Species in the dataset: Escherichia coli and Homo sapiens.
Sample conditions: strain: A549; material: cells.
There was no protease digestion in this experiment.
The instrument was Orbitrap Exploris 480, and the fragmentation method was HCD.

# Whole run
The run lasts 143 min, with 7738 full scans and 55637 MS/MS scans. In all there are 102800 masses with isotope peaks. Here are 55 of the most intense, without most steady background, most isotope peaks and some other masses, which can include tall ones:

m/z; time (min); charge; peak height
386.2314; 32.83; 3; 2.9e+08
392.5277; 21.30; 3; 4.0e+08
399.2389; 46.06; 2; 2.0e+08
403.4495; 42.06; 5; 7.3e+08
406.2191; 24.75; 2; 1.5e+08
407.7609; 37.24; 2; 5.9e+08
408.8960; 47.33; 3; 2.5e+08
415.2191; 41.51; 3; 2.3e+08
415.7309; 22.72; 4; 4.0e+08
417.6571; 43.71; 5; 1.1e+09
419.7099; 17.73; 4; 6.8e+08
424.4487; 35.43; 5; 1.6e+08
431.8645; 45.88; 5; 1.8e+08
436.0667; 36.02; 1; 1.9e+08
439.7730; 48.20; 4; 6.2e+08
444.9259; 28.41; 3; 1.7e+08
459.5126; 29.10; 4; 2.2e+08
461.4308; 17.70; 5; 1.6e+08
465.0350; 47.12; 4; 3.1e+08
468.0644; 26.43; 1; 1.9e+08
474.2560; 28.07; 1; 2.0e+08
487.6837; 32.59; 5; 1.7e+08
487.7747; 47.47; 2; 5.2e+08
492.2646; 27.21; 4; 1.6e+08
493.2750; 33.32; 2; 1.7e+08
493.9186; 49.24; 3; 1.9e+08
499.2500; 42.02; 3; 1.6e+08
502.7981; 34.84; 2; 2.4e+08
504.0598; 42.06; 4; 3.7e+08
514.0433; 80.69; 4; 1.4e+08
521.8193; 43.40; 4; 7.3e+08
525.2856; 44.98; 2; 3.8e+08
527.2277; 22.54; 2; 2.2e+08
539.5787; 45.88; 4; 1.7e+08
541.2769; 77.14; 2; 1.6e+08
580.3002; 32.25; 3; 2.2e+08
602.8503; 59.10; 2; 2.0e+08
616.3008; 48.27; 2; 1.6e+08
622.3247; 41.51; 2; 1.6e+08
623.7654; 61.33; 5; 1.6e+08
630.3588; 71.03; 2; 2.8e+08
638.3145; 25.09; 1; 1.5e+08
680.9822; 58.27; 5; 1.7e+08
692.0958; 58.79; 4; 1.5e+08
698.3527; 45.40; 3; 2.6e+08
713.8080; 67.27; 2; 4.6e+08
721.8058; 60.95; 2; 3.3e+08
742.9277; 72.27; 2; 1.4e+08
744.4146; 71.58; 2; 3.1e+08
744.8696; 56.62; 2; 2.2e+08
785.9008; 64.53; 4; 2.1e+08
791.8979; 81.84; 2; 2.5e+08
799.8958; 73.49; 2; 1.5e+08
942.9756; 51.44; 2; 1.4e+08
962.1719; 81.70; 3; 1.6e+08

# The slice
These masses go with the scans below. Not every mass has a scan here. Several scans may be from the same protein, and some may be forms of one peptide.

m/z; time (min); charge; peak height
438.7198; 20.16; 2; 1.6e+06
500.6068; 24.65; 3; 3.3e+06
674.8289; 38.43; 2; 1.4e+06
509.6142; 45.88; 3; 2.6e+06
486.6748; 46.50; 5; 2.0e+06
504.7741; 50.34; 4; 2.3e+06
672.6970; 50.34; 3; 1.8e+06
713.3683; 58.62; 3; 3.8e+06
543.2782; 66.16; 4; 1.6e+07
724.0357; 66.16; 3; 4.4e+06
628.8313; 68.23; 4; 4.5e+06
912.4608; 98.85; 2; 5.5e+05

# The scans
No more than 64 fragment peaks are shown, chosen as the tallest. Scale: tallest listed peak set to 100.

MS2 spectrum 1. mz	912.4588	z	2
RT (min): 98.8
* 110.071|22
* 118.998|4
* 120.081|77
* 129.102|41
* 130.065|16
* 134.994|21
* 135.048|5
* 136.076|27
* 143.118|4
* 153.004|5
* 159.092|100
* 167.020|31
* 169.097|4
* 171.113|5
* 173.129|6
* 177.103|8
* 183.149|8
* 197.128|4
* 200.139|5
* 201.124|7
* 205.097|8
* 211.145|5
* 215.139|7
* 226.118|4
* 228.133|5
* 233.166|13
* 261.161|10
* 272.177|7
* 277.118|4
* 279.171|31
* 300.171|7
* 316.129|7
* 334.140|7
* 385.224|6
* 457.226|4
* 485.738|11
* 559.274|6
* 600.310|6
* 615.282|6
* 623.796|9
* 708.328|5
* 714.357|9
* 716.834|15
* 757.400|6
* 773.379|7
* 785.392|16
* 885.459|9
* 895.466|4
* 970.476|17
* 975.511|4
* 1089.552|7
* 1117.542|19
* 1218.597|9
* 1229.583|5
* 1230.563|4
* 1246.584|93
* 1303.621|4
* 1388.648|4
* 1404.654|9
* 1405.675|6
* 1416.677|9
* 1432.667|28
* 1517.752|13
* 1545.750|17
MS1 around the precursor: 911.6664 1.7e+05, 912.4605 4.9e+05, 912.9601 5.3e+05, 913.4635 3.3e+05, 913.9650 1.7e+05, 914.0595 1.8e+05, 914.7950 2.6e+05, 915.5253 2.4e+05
Peak labels:
- y2 +FL, 279.171
- b3 +RLD, 385.224
- b5 +SQ, 600.310
- b6 +N, 714.357
- b7 +A, 785.392
- b8++ +Q, 457.226
- b9 +G, 970.476
- b9++, 485.738
- b10 +F, 1117.542
- b10++, 559.274
- b11 +E, 1246.584
- b11++, 623.796
- b12 +W, 1432.667
- b12++, 716.834
- b13 +L, 1545.750
- b13++, 773.379
- y2-H2O, 261.161
- b11-NH3++, 615.282
- b12-NH3++, 708.328
- a7, 757.400
- a10, 1089.552
- a11, 1218.597
- a13, 1517.752
- int GF-CO, 177.103
- int GF, 205.097
- int WL-CO, 272.177
- int FE, 277.118
- int WL, 300.171
- int EW, 316.129
- int GFE, 334.140
- imm F, 120.081
- imm W, 159.092
Putative peptide: RLDSQNAQGFEWLFL (0.99)
Protein: Twinfilin-2 (TWF2, Q6IBS0)

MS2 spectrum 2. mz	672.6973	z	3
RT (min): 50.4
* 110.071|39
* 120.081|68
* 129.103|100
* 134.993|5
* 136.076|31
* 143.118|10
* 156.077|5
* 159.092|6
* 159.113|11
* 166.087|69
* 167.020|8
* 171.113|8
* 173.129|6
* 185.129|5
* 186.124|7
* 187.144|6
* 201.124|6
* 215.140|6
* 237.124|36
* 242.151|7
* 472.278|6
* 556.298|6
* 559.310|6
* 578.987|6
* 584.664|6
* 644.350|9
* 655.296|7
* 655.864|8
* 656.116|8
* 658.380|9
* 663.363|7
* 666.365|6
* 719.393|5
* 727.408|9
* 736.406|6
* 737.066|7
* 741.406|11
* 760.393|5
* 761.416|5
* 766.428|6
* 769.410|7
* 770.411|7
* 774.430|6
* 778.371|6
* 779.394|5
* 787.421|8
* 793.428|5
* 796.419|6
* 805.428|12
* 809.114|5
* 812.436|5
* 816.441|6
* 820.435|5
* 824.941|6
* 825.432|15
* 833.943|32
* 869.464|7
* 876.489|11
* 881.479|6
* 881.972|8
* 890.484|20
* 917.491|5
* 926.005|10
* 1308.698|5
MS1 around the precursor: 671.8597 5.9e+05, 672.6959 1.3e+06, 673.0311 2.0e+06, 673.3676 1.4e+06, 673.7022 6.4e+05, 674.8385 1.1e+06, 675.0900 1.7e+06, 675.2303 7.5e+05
Peak labels:
- y1 +F, 166.087
- y2 +A, 237.124
- b4, 472.278
- b5 +S, 559.310
- b6 +V, 658.380
- b7 +E, 787.421
- b13++, 741.406
- b14++ +Q, 805.428
- b15++ +G, 833.943
- b16++ +L, 890.484
- b17++ +A, 926.005
- b7-H2O, 769.410
- b15-H2O++, 824.941
- b15-NH3++, 825.432
- b16-H2O++, 881.479
- b16-NH3++, 881.972
- b17-NH3++, 917.491
- int GL-CO, 143.118
- int GL, 171.113
- int IS-CO, 173.129
- int LA, 185.129
- int TL-CO, 187.144
- int IS, 201.124
- int TL, 215.140
- int LQ, 242.151
- imm H, 110.071
- imm F, 120.081
Putative peptide: KTEISVESKHQTLQGLAF (0.99)
Protein: Twinfilin-2 (TWF2, Q6IBS0)

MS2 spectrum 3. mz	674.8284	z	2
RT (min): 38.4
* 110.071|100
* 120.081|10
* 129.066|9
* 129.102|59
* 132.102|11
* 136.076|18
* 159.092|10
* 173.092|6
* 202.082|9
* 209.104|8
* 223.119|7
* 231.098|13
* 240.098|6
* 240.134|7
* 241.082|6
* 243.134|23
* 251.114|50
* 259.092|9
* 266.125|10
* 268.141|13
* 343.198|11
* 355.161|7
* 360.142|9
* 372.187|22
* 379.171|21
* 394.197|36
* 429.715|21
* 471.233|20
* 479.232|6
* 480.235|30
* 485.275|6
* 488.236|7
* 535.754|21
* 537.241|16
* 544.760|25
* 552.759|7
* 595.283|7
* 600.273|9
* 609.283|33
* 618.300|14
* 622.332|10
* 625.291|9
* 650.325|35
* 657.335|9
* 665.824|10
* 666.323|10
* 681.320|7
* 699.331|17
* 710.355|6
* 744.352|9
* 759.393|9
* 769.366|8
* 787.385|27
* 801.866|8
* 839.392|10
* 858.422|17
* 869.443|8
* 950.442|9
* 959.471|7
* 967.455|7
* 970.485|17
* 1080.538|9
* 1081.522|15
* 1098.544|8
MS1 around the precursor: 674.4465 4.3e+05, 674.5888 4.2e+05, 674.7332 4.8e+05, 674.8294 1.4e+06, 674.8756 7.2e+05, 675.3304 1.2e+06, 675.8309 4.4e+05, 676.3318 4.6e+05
Peak labels:
- y1 +L, 132.102
- y6, 699.331
- y8 +GI, 869.443
- y9 +T, 970.485
- y10 +Q, 1098.544
- y11++ +H, 618.300
- b2 +(ac)-AH, 251.114
- b3 +Q, 379.171
- b5 +TG, 537.241
- b6 +I, 650.325
- b7 +H, 787.385
- b7++, 394.197
- b8 +A, 858.422
- b8++, 429.715
- b9 +T, 959.471
- b9++, 480.235
- b10++ +E, 544.760
- b11++ +E, 609.283
- y2-H2O, 243.134
- y6-H2O, 681.320
- y10-H2O, 1080.538
- y10-NH3, 1081.522
- b9-H2O++, 471.233
- b10-H2O++, 535.754
- b11-H2O++, 600.273
- a2, 223.119
- a6, 622.332
- a7, 759.393
- precursor-H2O++, 665.824
- int AT, 173.092
- int HA, 209.104
- int TE, 231.098
- int EE-H2O, 241.082
- int EE, 259.092
- int HQ, 266.125
- int TEE, 360.142
- imm H, 110.071
- precursor-H2O++ isotope, 666.323
Putative peptide: (ac)-AHQTGIHATEEL (0.99)
Protein: Twinfilin-2 (TWF2, Q6IBS0)

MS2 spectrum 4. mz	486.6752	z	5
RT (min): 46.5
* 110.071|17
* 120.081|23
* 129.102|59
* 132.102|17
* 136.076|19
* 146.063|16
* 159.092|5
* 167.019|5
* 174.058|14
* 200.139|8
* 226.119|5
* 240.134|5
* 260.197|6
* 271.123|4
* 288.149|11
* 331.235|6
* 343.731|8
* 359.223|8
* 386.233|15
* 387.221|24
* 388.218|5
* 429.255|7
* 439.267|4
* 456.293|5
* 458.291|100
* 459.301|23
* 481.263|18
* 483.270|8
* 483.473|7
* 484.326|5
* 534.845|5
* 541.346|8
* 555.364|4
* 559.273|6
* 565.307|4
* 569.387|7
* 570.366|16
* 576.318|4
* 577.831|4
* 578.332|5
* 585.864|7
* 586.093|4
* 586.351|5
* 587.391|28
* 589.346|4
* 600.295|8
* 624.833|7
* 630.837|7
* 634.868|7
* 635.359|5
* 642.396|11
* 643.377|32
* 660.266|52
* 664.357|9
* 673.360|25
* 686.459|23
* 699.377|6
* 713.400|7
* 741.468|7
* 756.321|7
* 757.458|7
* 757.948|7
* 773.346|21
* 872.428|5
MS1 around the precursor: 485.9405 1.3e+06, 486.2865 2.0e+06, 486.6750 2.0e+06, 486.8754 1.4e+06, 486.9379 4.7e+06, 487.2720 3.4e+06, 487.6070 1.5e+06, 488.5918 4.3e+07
Peak labels:
- y4, 484.326
- y5 +G, 541.346
- y6 +T, 642.396
- y7 +V, 741.468
- y10++ +KAK, 534.845
- y15++, 757.458
- y21+++, 713.400
- b11++, 559.273
- precursor-NH3^5, 483.270
- imm H, 110.071
- imm F, 120.081
- imm Y, 136.076
- precursor-NH3^5 isotope, 483.473
Putative peptide: KYGGPYHIGGSPFKAKVTGPRLV (0.90)
Protein: Filamin-A (FLNA, P21333)

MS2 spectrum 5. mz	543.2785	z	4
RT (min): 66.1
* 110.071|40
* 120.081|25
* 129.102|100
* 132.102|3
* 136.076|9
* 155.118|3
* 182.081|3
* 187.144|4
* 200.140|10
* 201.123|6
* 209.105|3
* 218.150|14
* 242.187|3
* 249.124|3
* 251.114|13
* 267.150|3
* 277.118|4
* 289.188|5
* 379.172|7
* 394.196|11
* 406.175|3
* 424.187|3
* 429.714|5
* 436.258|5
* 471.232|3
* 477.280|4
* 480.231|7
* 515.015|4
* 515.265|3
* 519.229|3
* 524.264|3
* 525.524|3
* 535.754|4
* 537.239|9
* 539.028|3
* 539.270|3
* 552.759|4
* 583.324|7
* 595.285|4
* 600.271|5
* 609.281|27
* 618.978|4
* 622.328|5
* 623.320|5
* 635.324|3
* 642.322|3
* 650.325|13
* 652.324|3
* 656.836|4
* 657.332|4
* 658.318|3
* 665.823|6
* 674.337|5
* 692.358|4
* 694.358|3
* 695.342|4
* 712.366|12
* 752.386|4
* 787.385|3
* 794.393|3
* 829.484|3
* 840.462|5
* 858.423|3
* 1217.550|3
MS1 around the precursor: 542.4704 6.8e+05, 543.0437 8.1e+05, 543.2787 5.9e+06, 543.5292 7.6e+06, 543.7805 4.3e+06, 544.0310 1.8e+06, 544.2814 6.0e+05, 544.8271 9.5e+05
Relative to scan 3, this peptide measures about 821.44 Da heavier. Recurring here: that scan's b3, b5, b6, b7, b7++, b8, b8++ and b11++.
Peak labels:
- y2 +KA, 218.150
- y3 +A, 289.188
- y4 +F, 436.258
- y5 +F, 583.324
- y6 +E, 712.366
- y7 +K, 840.462
- y8++ +L, 477.280
- y12++, 692.358
- y18++++, 515.015
- b2 +(ac)-AH, 251.114
- b3 +Q, 379.172
- b5 +TG, 537.239
- b6 +I, 650.325
- b7 +H, 787.385
- b7++, 394.196
- b8 +A, 858.423
- b8++, 429.714
- b11 +TEE, 1217.550
- b11++, 609.281
- b12++ +L, 665.823
- b14++ +KE, 794.393
- b18+++, 694.358
- y2-H2O, 200.140
- y2-NH3, 201.123
- y6-NH3, 695.342
- b5-H2O, 519.229
- b9-H2O++, 471.232
- b10-H2O++, 535.754
- b11-H2O++, 600.271
- a6, 622.328
- int HA, 209.105
- int LK, 242.187
- int EF-CO, 249.124
- int EF, 277.118
- int EFF-H2O, 406.175
- int EFF, 424.187
- imm H, 110.071
- imm F, 120.081
- y18++++ isotope, 515.265
Putative peptide: (ac)-AHQTGIHATEELKEFFAKA (0.99)
Protein: Twinfilin-2 (TWF2, Q6IBS0)

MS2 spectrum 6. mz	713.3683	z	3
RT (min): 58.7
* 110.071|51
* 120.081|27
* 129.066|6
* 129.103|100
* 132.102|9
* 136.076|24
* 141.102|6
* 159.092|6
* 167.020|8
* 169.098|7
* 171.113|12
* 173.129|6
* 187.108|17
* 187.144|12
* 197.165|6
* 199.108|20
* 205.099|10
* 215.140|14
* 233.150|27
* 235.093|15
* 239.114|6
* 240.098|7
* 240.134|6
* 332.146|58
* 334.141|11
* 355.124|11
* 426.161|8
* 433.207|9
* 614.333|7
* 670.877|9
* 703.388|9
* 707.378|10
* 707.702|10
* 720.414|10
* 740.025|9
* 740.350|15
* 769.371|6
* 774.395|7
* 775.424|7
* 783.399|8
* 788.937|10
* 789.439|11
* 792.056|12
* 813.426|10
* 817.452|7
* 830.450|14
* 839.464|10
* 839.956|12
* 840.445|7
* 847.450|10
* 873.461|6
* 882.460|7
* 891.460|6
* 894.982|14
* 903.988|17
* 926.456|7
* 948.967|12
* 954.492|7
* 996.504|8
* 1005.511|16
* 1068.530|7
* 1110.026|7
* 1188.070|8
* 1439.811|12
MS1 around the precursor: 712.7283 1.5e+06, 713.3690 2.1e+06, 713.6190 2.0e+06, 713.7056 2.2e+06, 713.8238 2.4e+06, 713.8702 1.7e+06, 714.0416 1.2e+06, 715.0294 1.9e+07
Peak labels:
- y2 +TD, 235.093
- y3 +P, 332.146
- y15++, 891.460
- y16++ +D, 948.967
- y17++ +L, 1005.511
- b10++, 614.333
- b11++ +L, 670.877
- b12 +V, 1439.811
- b12++, 720.414
- b13++ +H, 788.937
- b14++ +T, 839.464
- b15++ +E, 903.988
- y17-H2O++, 996.504
- b14-H2O++, 830.450
- b15-H2O++, 894.982
- precursor-H2O+++, 707.378
- precursor-NH3+++, 707.702
- imm H, 110.071
- b13++ isotope, 789.439
Putative peptide: KLDLERETIELVHTEPTD (0.99)
Protein: Twinfilin-2 (TWF2, Q6IBS0)

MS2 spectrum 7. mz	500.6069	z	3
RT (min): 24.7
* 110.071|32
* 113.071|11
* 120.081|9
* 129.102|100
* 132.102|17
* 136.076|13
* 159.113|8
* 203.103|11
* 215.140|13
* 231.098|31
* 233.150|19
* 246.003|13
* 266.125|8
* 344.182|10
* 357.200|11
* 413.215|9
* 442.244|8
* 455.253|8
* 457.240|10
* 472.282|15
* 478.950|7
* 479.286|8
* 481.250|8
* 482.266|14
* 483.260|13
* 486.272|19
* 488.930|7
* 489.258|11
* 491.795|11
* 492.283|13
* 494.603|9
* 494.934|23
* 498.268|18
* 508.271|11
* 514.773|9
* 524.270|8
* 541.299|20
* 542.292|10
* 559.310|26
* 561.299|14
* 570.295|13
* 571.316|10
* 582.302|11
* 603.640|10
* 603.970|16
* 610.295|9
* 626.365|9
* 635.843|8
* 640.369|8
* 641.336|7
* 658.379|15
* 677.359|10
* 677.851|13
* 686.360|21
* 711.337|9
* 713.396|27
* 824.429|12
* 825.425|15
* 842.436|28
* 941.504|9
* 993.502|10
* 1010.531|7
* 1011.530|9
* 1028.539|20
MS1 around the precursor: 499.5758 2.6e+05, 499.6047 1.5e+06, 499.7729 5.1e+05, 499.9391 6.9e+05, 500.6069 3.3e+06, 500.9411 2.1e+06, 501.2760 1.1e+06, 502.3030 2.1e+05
Against scan 2, this peptide measures about 516.27 Da lighter. Recurring here: that scan's b4, b5 and b6.
Peak labels:
- y1 +L, 132.102
- y2 +T, 233.150
- y4 +HQ, 498.268
- y5 +K, 626.365
- y6 +S, 713.396
- y6++, 357.200
- y7 +E, 842.436
- y8 +V, 941.504
- y9 +S, 1028.539
- y9++, 514.773
- y10++ +I, 571.316
- y11++ +E, 635.843
- y12++ +T, 686.360
- b4, 472.282
- b5 +S, 559.310
- b6 +V, 658.379
- y2-H2O, 215.140
- y3-NH3, 344.182
- y7-H2O, 824.429
- y7-NH3++, 413.215
- y9-H2O, 1010.531
- y12-H2O++, 677.359
- y12-NH3++, 677.851
- b4-NH3, 455.253
- b5-H2O, 541.299
- b6-H2O, 640.369
- b10-H2O++, 561.299
- precursor-H2O+++, 494.603
- precursor-NH3+++, 494.934
- int TE-CO, 203.103
- int TE, 231.098
- int HQ, 266.125
- int SKHQ, 481.250
- imm H, 110.071
- y9-H2O isotope, 1011.530
Putative peptide: KTEISVESKHQTL (0.99)
Protein: Twinfilin-2 (TWF2, Q6IBS0)

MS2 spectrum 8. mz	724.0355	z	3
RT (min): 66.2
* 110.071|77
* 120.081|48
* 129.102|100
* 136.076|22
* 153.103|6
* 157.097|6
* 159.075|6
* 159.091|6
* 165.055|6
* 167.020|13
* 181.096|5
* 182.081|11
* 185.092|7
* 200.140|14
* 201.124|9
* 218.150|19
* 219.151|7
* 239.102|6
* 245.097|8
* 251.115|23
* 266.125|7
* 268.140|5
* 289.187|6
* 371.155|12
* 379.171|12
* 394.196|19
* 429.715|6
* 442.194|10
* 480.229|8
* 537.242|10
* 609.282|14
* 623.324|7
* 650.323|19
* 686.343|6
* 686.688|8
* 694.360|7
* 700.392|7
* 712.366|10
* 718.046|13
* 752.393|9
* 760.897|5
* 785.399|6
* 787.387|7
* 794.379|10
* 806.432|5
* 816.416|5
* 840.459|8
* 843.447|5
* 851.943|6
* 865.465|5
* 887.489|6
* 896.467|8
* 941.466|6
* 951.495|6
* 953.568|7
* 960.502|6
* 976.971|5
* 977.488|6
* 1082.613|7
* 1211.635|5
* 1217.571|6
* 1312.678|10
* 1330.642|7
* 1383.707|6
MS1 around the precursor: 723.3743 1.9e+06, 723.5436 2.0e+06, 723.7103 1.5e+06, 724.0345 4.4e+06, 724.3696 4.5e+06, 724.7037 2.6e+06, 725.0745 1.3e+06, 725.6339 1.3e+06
Same neutral mass as scan 5, in a different charge state and at about the same time. Shared peaks include scan 5's b7++, b8++, b11, b11++, y2, y3, y6 and y7.
Peak labels:
- y2 +KA, 218.150
- y3 +A, 289.187
- y6 +EFF, 712.366
- y7 +K, 840.459
- y10 +EEL, 1211.635
- y11 +T, 1312.678
- y12 +A, 1383.707
- y13++ +H, 760.897
- y16++ +TGI, 896.467
- y17++ +Q, 960.502
- b2 +(ac)-AH, 251.115
- b3 +Q, 379.171
- b5 +TG, 537.242
- b6 +I, 650.323
- b7 +H, 787.387
- b7++, 394.196
- b8++ +A, 429.715
- b11 +TEE, 1217.571
- b11++, 609.282
- b12 +L, 1330.642
- b16++, 941.466
- b17++ +A, 976.971
- y2-H2O, 200.140
- y2-NH3, 201.124
- y6-H2O, 694.360
- y17-H2O++, 951.495
- b14-H2O++, 785.399
- int TG, 159.075
- int HQ, 266.125
- imm H, 110.071
- imm F, 120.081
Putative peptide: (ac)-AHQTGIHATEELKEFFAKA (0.99)
Protein: Twinfilin-2 (TWF2, Q6IBS0)

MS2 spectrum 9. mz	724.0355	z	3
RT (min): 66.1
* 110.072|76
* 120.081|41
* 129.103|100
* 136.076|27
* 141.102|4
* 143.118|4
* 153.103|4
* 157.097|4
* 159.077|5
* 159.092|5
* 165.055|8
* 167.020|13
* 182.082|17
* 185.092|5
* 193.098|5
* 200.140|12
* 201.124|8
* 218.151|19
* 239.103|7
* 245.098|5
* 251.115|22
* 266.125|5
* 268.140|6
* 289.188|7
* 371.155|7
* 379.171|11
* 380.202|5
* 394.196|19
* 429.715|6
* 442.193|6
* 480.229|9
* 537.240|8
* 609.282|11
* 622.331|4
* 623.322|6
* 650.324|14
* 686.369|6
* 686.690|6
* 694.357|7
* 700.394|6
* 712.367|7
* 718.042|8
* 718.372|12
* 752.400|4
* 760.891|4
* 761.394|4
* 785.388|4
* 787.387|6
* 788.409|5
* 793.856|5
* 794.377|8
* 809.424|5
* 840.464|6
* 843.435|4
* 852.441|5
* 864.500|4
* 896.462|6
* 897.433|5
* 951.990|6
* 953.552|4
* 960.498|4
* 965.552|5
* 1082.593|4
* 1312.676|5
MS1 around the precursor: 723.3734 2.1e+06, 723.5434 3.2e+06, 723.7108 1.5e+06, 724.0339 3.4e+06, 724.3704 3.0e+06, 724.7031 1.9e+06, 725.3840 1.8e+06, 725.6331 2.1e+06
The same precursor as scan 8 and at about the same time. Recurring here: scan 8's y2, y3, y6, y7, y11, y13++, y16++ and y17++.
Peak labels:
- y2 +KA, 218.151
- y3 +A, 289.188
- y6 +EFF, 712.367
- y7 +K, 840.464
- y8 +L, 953.552
- y9 +E, 1082.593
- y11 +TE, 1312.676
- y13++ +HA, 760.891
- y16++ +TGI, 896.462
- y17++ +Q, 960.498
- b2 +(ac)-AH, 251.115
- b3 +Q, 379.171
- b5 +TG, 537.240
- b6 +I, 650.324
- b7 +H, 787.387
- b7++, 394.196
- b8++ +A, 429.715
- b11++ +TEE, 609.282
- y2-H2O, 200.140
- y2-NH3, 201.124
- y6-H2O, 694.357
- y17-NH3++, 951.990
- b14-H2O++, 785.388
- a6, 622.331
- precursor-H2O+++, 718.042
- int TG, 159.077
- int HQ, 266.125
- imm H, 110.072
- imm F, 120.081
- precursor-H2O+++ isotope, 718.372
- y13++ isotope, 761.394
Putative peptide: (ac)-AHQTGIHATEELKEFFAKA (0.99)
Protein: Twinfilin-2 (TWF2, Q6IBS0)

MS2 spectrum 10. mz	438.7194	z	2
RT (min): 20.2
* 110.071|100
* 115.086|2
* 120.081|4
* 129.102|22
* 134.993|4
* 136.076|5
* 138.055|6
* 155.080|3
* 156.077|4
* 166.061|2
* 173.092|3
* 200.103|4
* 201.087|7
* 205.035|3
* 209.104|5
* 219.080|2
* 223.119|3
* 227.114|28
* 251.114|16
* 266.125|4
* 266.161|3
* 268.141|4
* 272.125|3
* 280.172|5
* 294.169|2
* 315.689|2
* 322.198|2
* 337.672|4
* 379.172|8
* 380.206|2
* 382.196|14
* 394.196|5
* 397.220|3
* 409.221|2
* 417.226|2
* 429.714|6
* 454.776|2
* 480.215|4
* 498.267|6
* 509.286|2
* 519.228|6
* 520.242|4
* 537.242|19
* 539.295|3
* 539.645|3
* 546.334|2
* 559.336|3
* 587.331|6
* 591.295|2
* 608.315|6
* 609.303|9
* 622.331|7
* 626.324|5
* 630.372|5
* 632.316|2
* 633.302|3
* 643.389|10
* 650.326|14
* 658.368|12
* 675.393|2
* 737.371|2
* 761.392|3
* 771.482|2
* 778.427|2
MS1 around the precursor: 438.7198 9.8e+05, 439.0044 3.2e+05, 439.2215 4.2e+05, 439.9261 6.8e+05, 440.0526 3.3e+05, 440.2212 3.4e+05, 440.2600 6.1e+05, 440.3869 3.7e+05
Compared with scan 3, this peptide measures about 472.22 Da lighter. Recurring here: that scan's b2, b3, b5, b6 and b7++. Moved by the same mass, divided by the ion's charge: that scan's y6 to 227.114 (y2 here), y8 to 397.220 (y4 here), y9 to 498.267 (y5 here), y10 to 626.324 (y6 here), y11++ to 382.196 (y7++ here).
Peak labels:
- y2 +HA, 227.114
- y4 +GI, 397.220
- y5 +T, 498.267
- y6 +Q, 626.324
- y7++ +H, 382.196
- b2 +(ac)-AH, 251.114
- b3 +Q, 379.172
- b5 +TG, 537.242
- b6 +I, 650.326
- b7++ +H, 394.196
- y2-H2O, 209.104
- y6-H2O, 608.315
- y6-NH3, 609.303
- b5-H2O, 519.228
- b6-H2O, 632.316
- b6-NH3, 633.302
- a2, 223.119
- a6, 622.331
- precursor-H2O++, 429.714
- int HQ, 266.125
- int TGIH, 409.221
- imm H, 110.071
Putative peptide: (ac)-AHQTGIHA (0.99)
Protein: Twinfilin-2 (TWF2, Q6IBS0)

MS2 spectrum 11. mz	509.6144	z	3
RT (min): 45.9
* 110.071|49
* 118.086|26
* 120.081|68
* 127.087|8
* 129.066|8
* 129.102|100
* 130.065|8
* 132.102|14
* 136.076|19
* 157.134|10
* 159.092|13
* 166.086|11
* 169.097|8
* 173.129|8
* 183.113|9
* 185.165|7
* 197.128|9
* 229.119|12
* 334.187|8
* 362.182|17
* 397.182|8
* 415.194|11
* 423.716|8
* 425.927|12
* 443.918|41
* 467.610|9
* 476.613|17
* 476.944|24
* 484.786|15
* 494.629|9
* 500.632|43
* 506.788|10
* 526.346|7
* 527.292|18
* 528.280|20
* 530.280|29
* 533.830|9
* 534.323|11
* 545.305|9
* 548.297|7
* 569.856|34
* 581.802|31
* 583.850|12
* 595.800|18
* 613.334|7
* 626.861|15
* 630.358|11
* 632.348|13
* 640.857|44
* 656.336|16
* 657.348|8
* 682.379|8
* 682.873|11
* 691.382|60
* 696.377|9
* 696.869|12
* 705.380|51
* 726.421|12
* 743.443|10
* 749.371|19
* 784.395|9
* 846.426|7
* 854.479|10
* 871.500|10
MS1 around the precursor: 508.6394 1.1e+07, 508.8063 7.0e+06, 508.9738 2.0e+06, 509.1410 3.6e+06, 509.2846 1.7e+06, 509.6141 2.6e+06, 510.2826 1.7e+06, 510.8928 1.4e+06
Peak labels:
- y1 +V, 118.086
- y5, 630.358
- y6 +I, 743.443
- y7 +Q, 871.500
- b3 +ERE, 415.194
- b4 +L, 528.280
- b5 +Q, 656.336
- b6 +Q, 784.395
- b8++ +IR, 527.292
- b10++ +IN, 640.857
- b11++ +E, 705.380
- y2-H2O, 229.119
- y5-NH3, 613.334
- y6-NH3, 726.421
- y7-NH3, 854.479
- b3-H2O, 397.182
- b10-NH3++, 632.348
- b11-H2O++, 696.377
- b11-NH3++, 696.869
Putative peptide: ERELQQIRINEV (0.99)
Protein: Twinfilin-2 (TWF2, Q6IBS0)

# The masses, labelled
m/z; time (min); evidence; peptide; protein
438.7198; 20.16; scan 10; (ac)-AHQTGIHA; TWF2
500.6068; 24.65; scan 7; KTEISVESKHQTL; TWF2
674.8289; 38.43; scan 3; (ac)-AHQTGIHATEEL; TWF2
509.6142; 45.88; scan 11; ERELQQIRINEV; TWF2
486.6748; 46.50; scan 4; KYGGPYHIGGSPFKAKVTGPRLV; FLNA
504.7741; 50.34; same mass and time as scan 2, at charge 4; KTEISVESKHQTLQGLAF; TWF2
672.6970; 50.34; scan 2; KTEISVESKHQTLQGLAF; TWF2
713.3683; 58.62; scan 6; KLDLERETIELVHTEPTD; TWF2
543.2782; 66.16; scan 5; (ac)-AHQTGIHATEELKEFFAKA; TWF2
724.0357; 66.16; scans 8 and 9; (ac)-AHQTGIHATEELKEFFAKA; TWF2
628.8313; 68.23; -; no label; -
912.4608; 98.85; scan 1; RLDSQNAQGFEWLFL; TWF2

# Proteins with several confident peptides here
- Scans 1, 2, 3, 5, 6, 7, 8, 9, 10 and 11: 8 peptides of Twinfilin-2 (TWF2, Q6IBS0). These scans cover residues 2-20, 72-86, 151-180 and 204-221 of its 349 residues.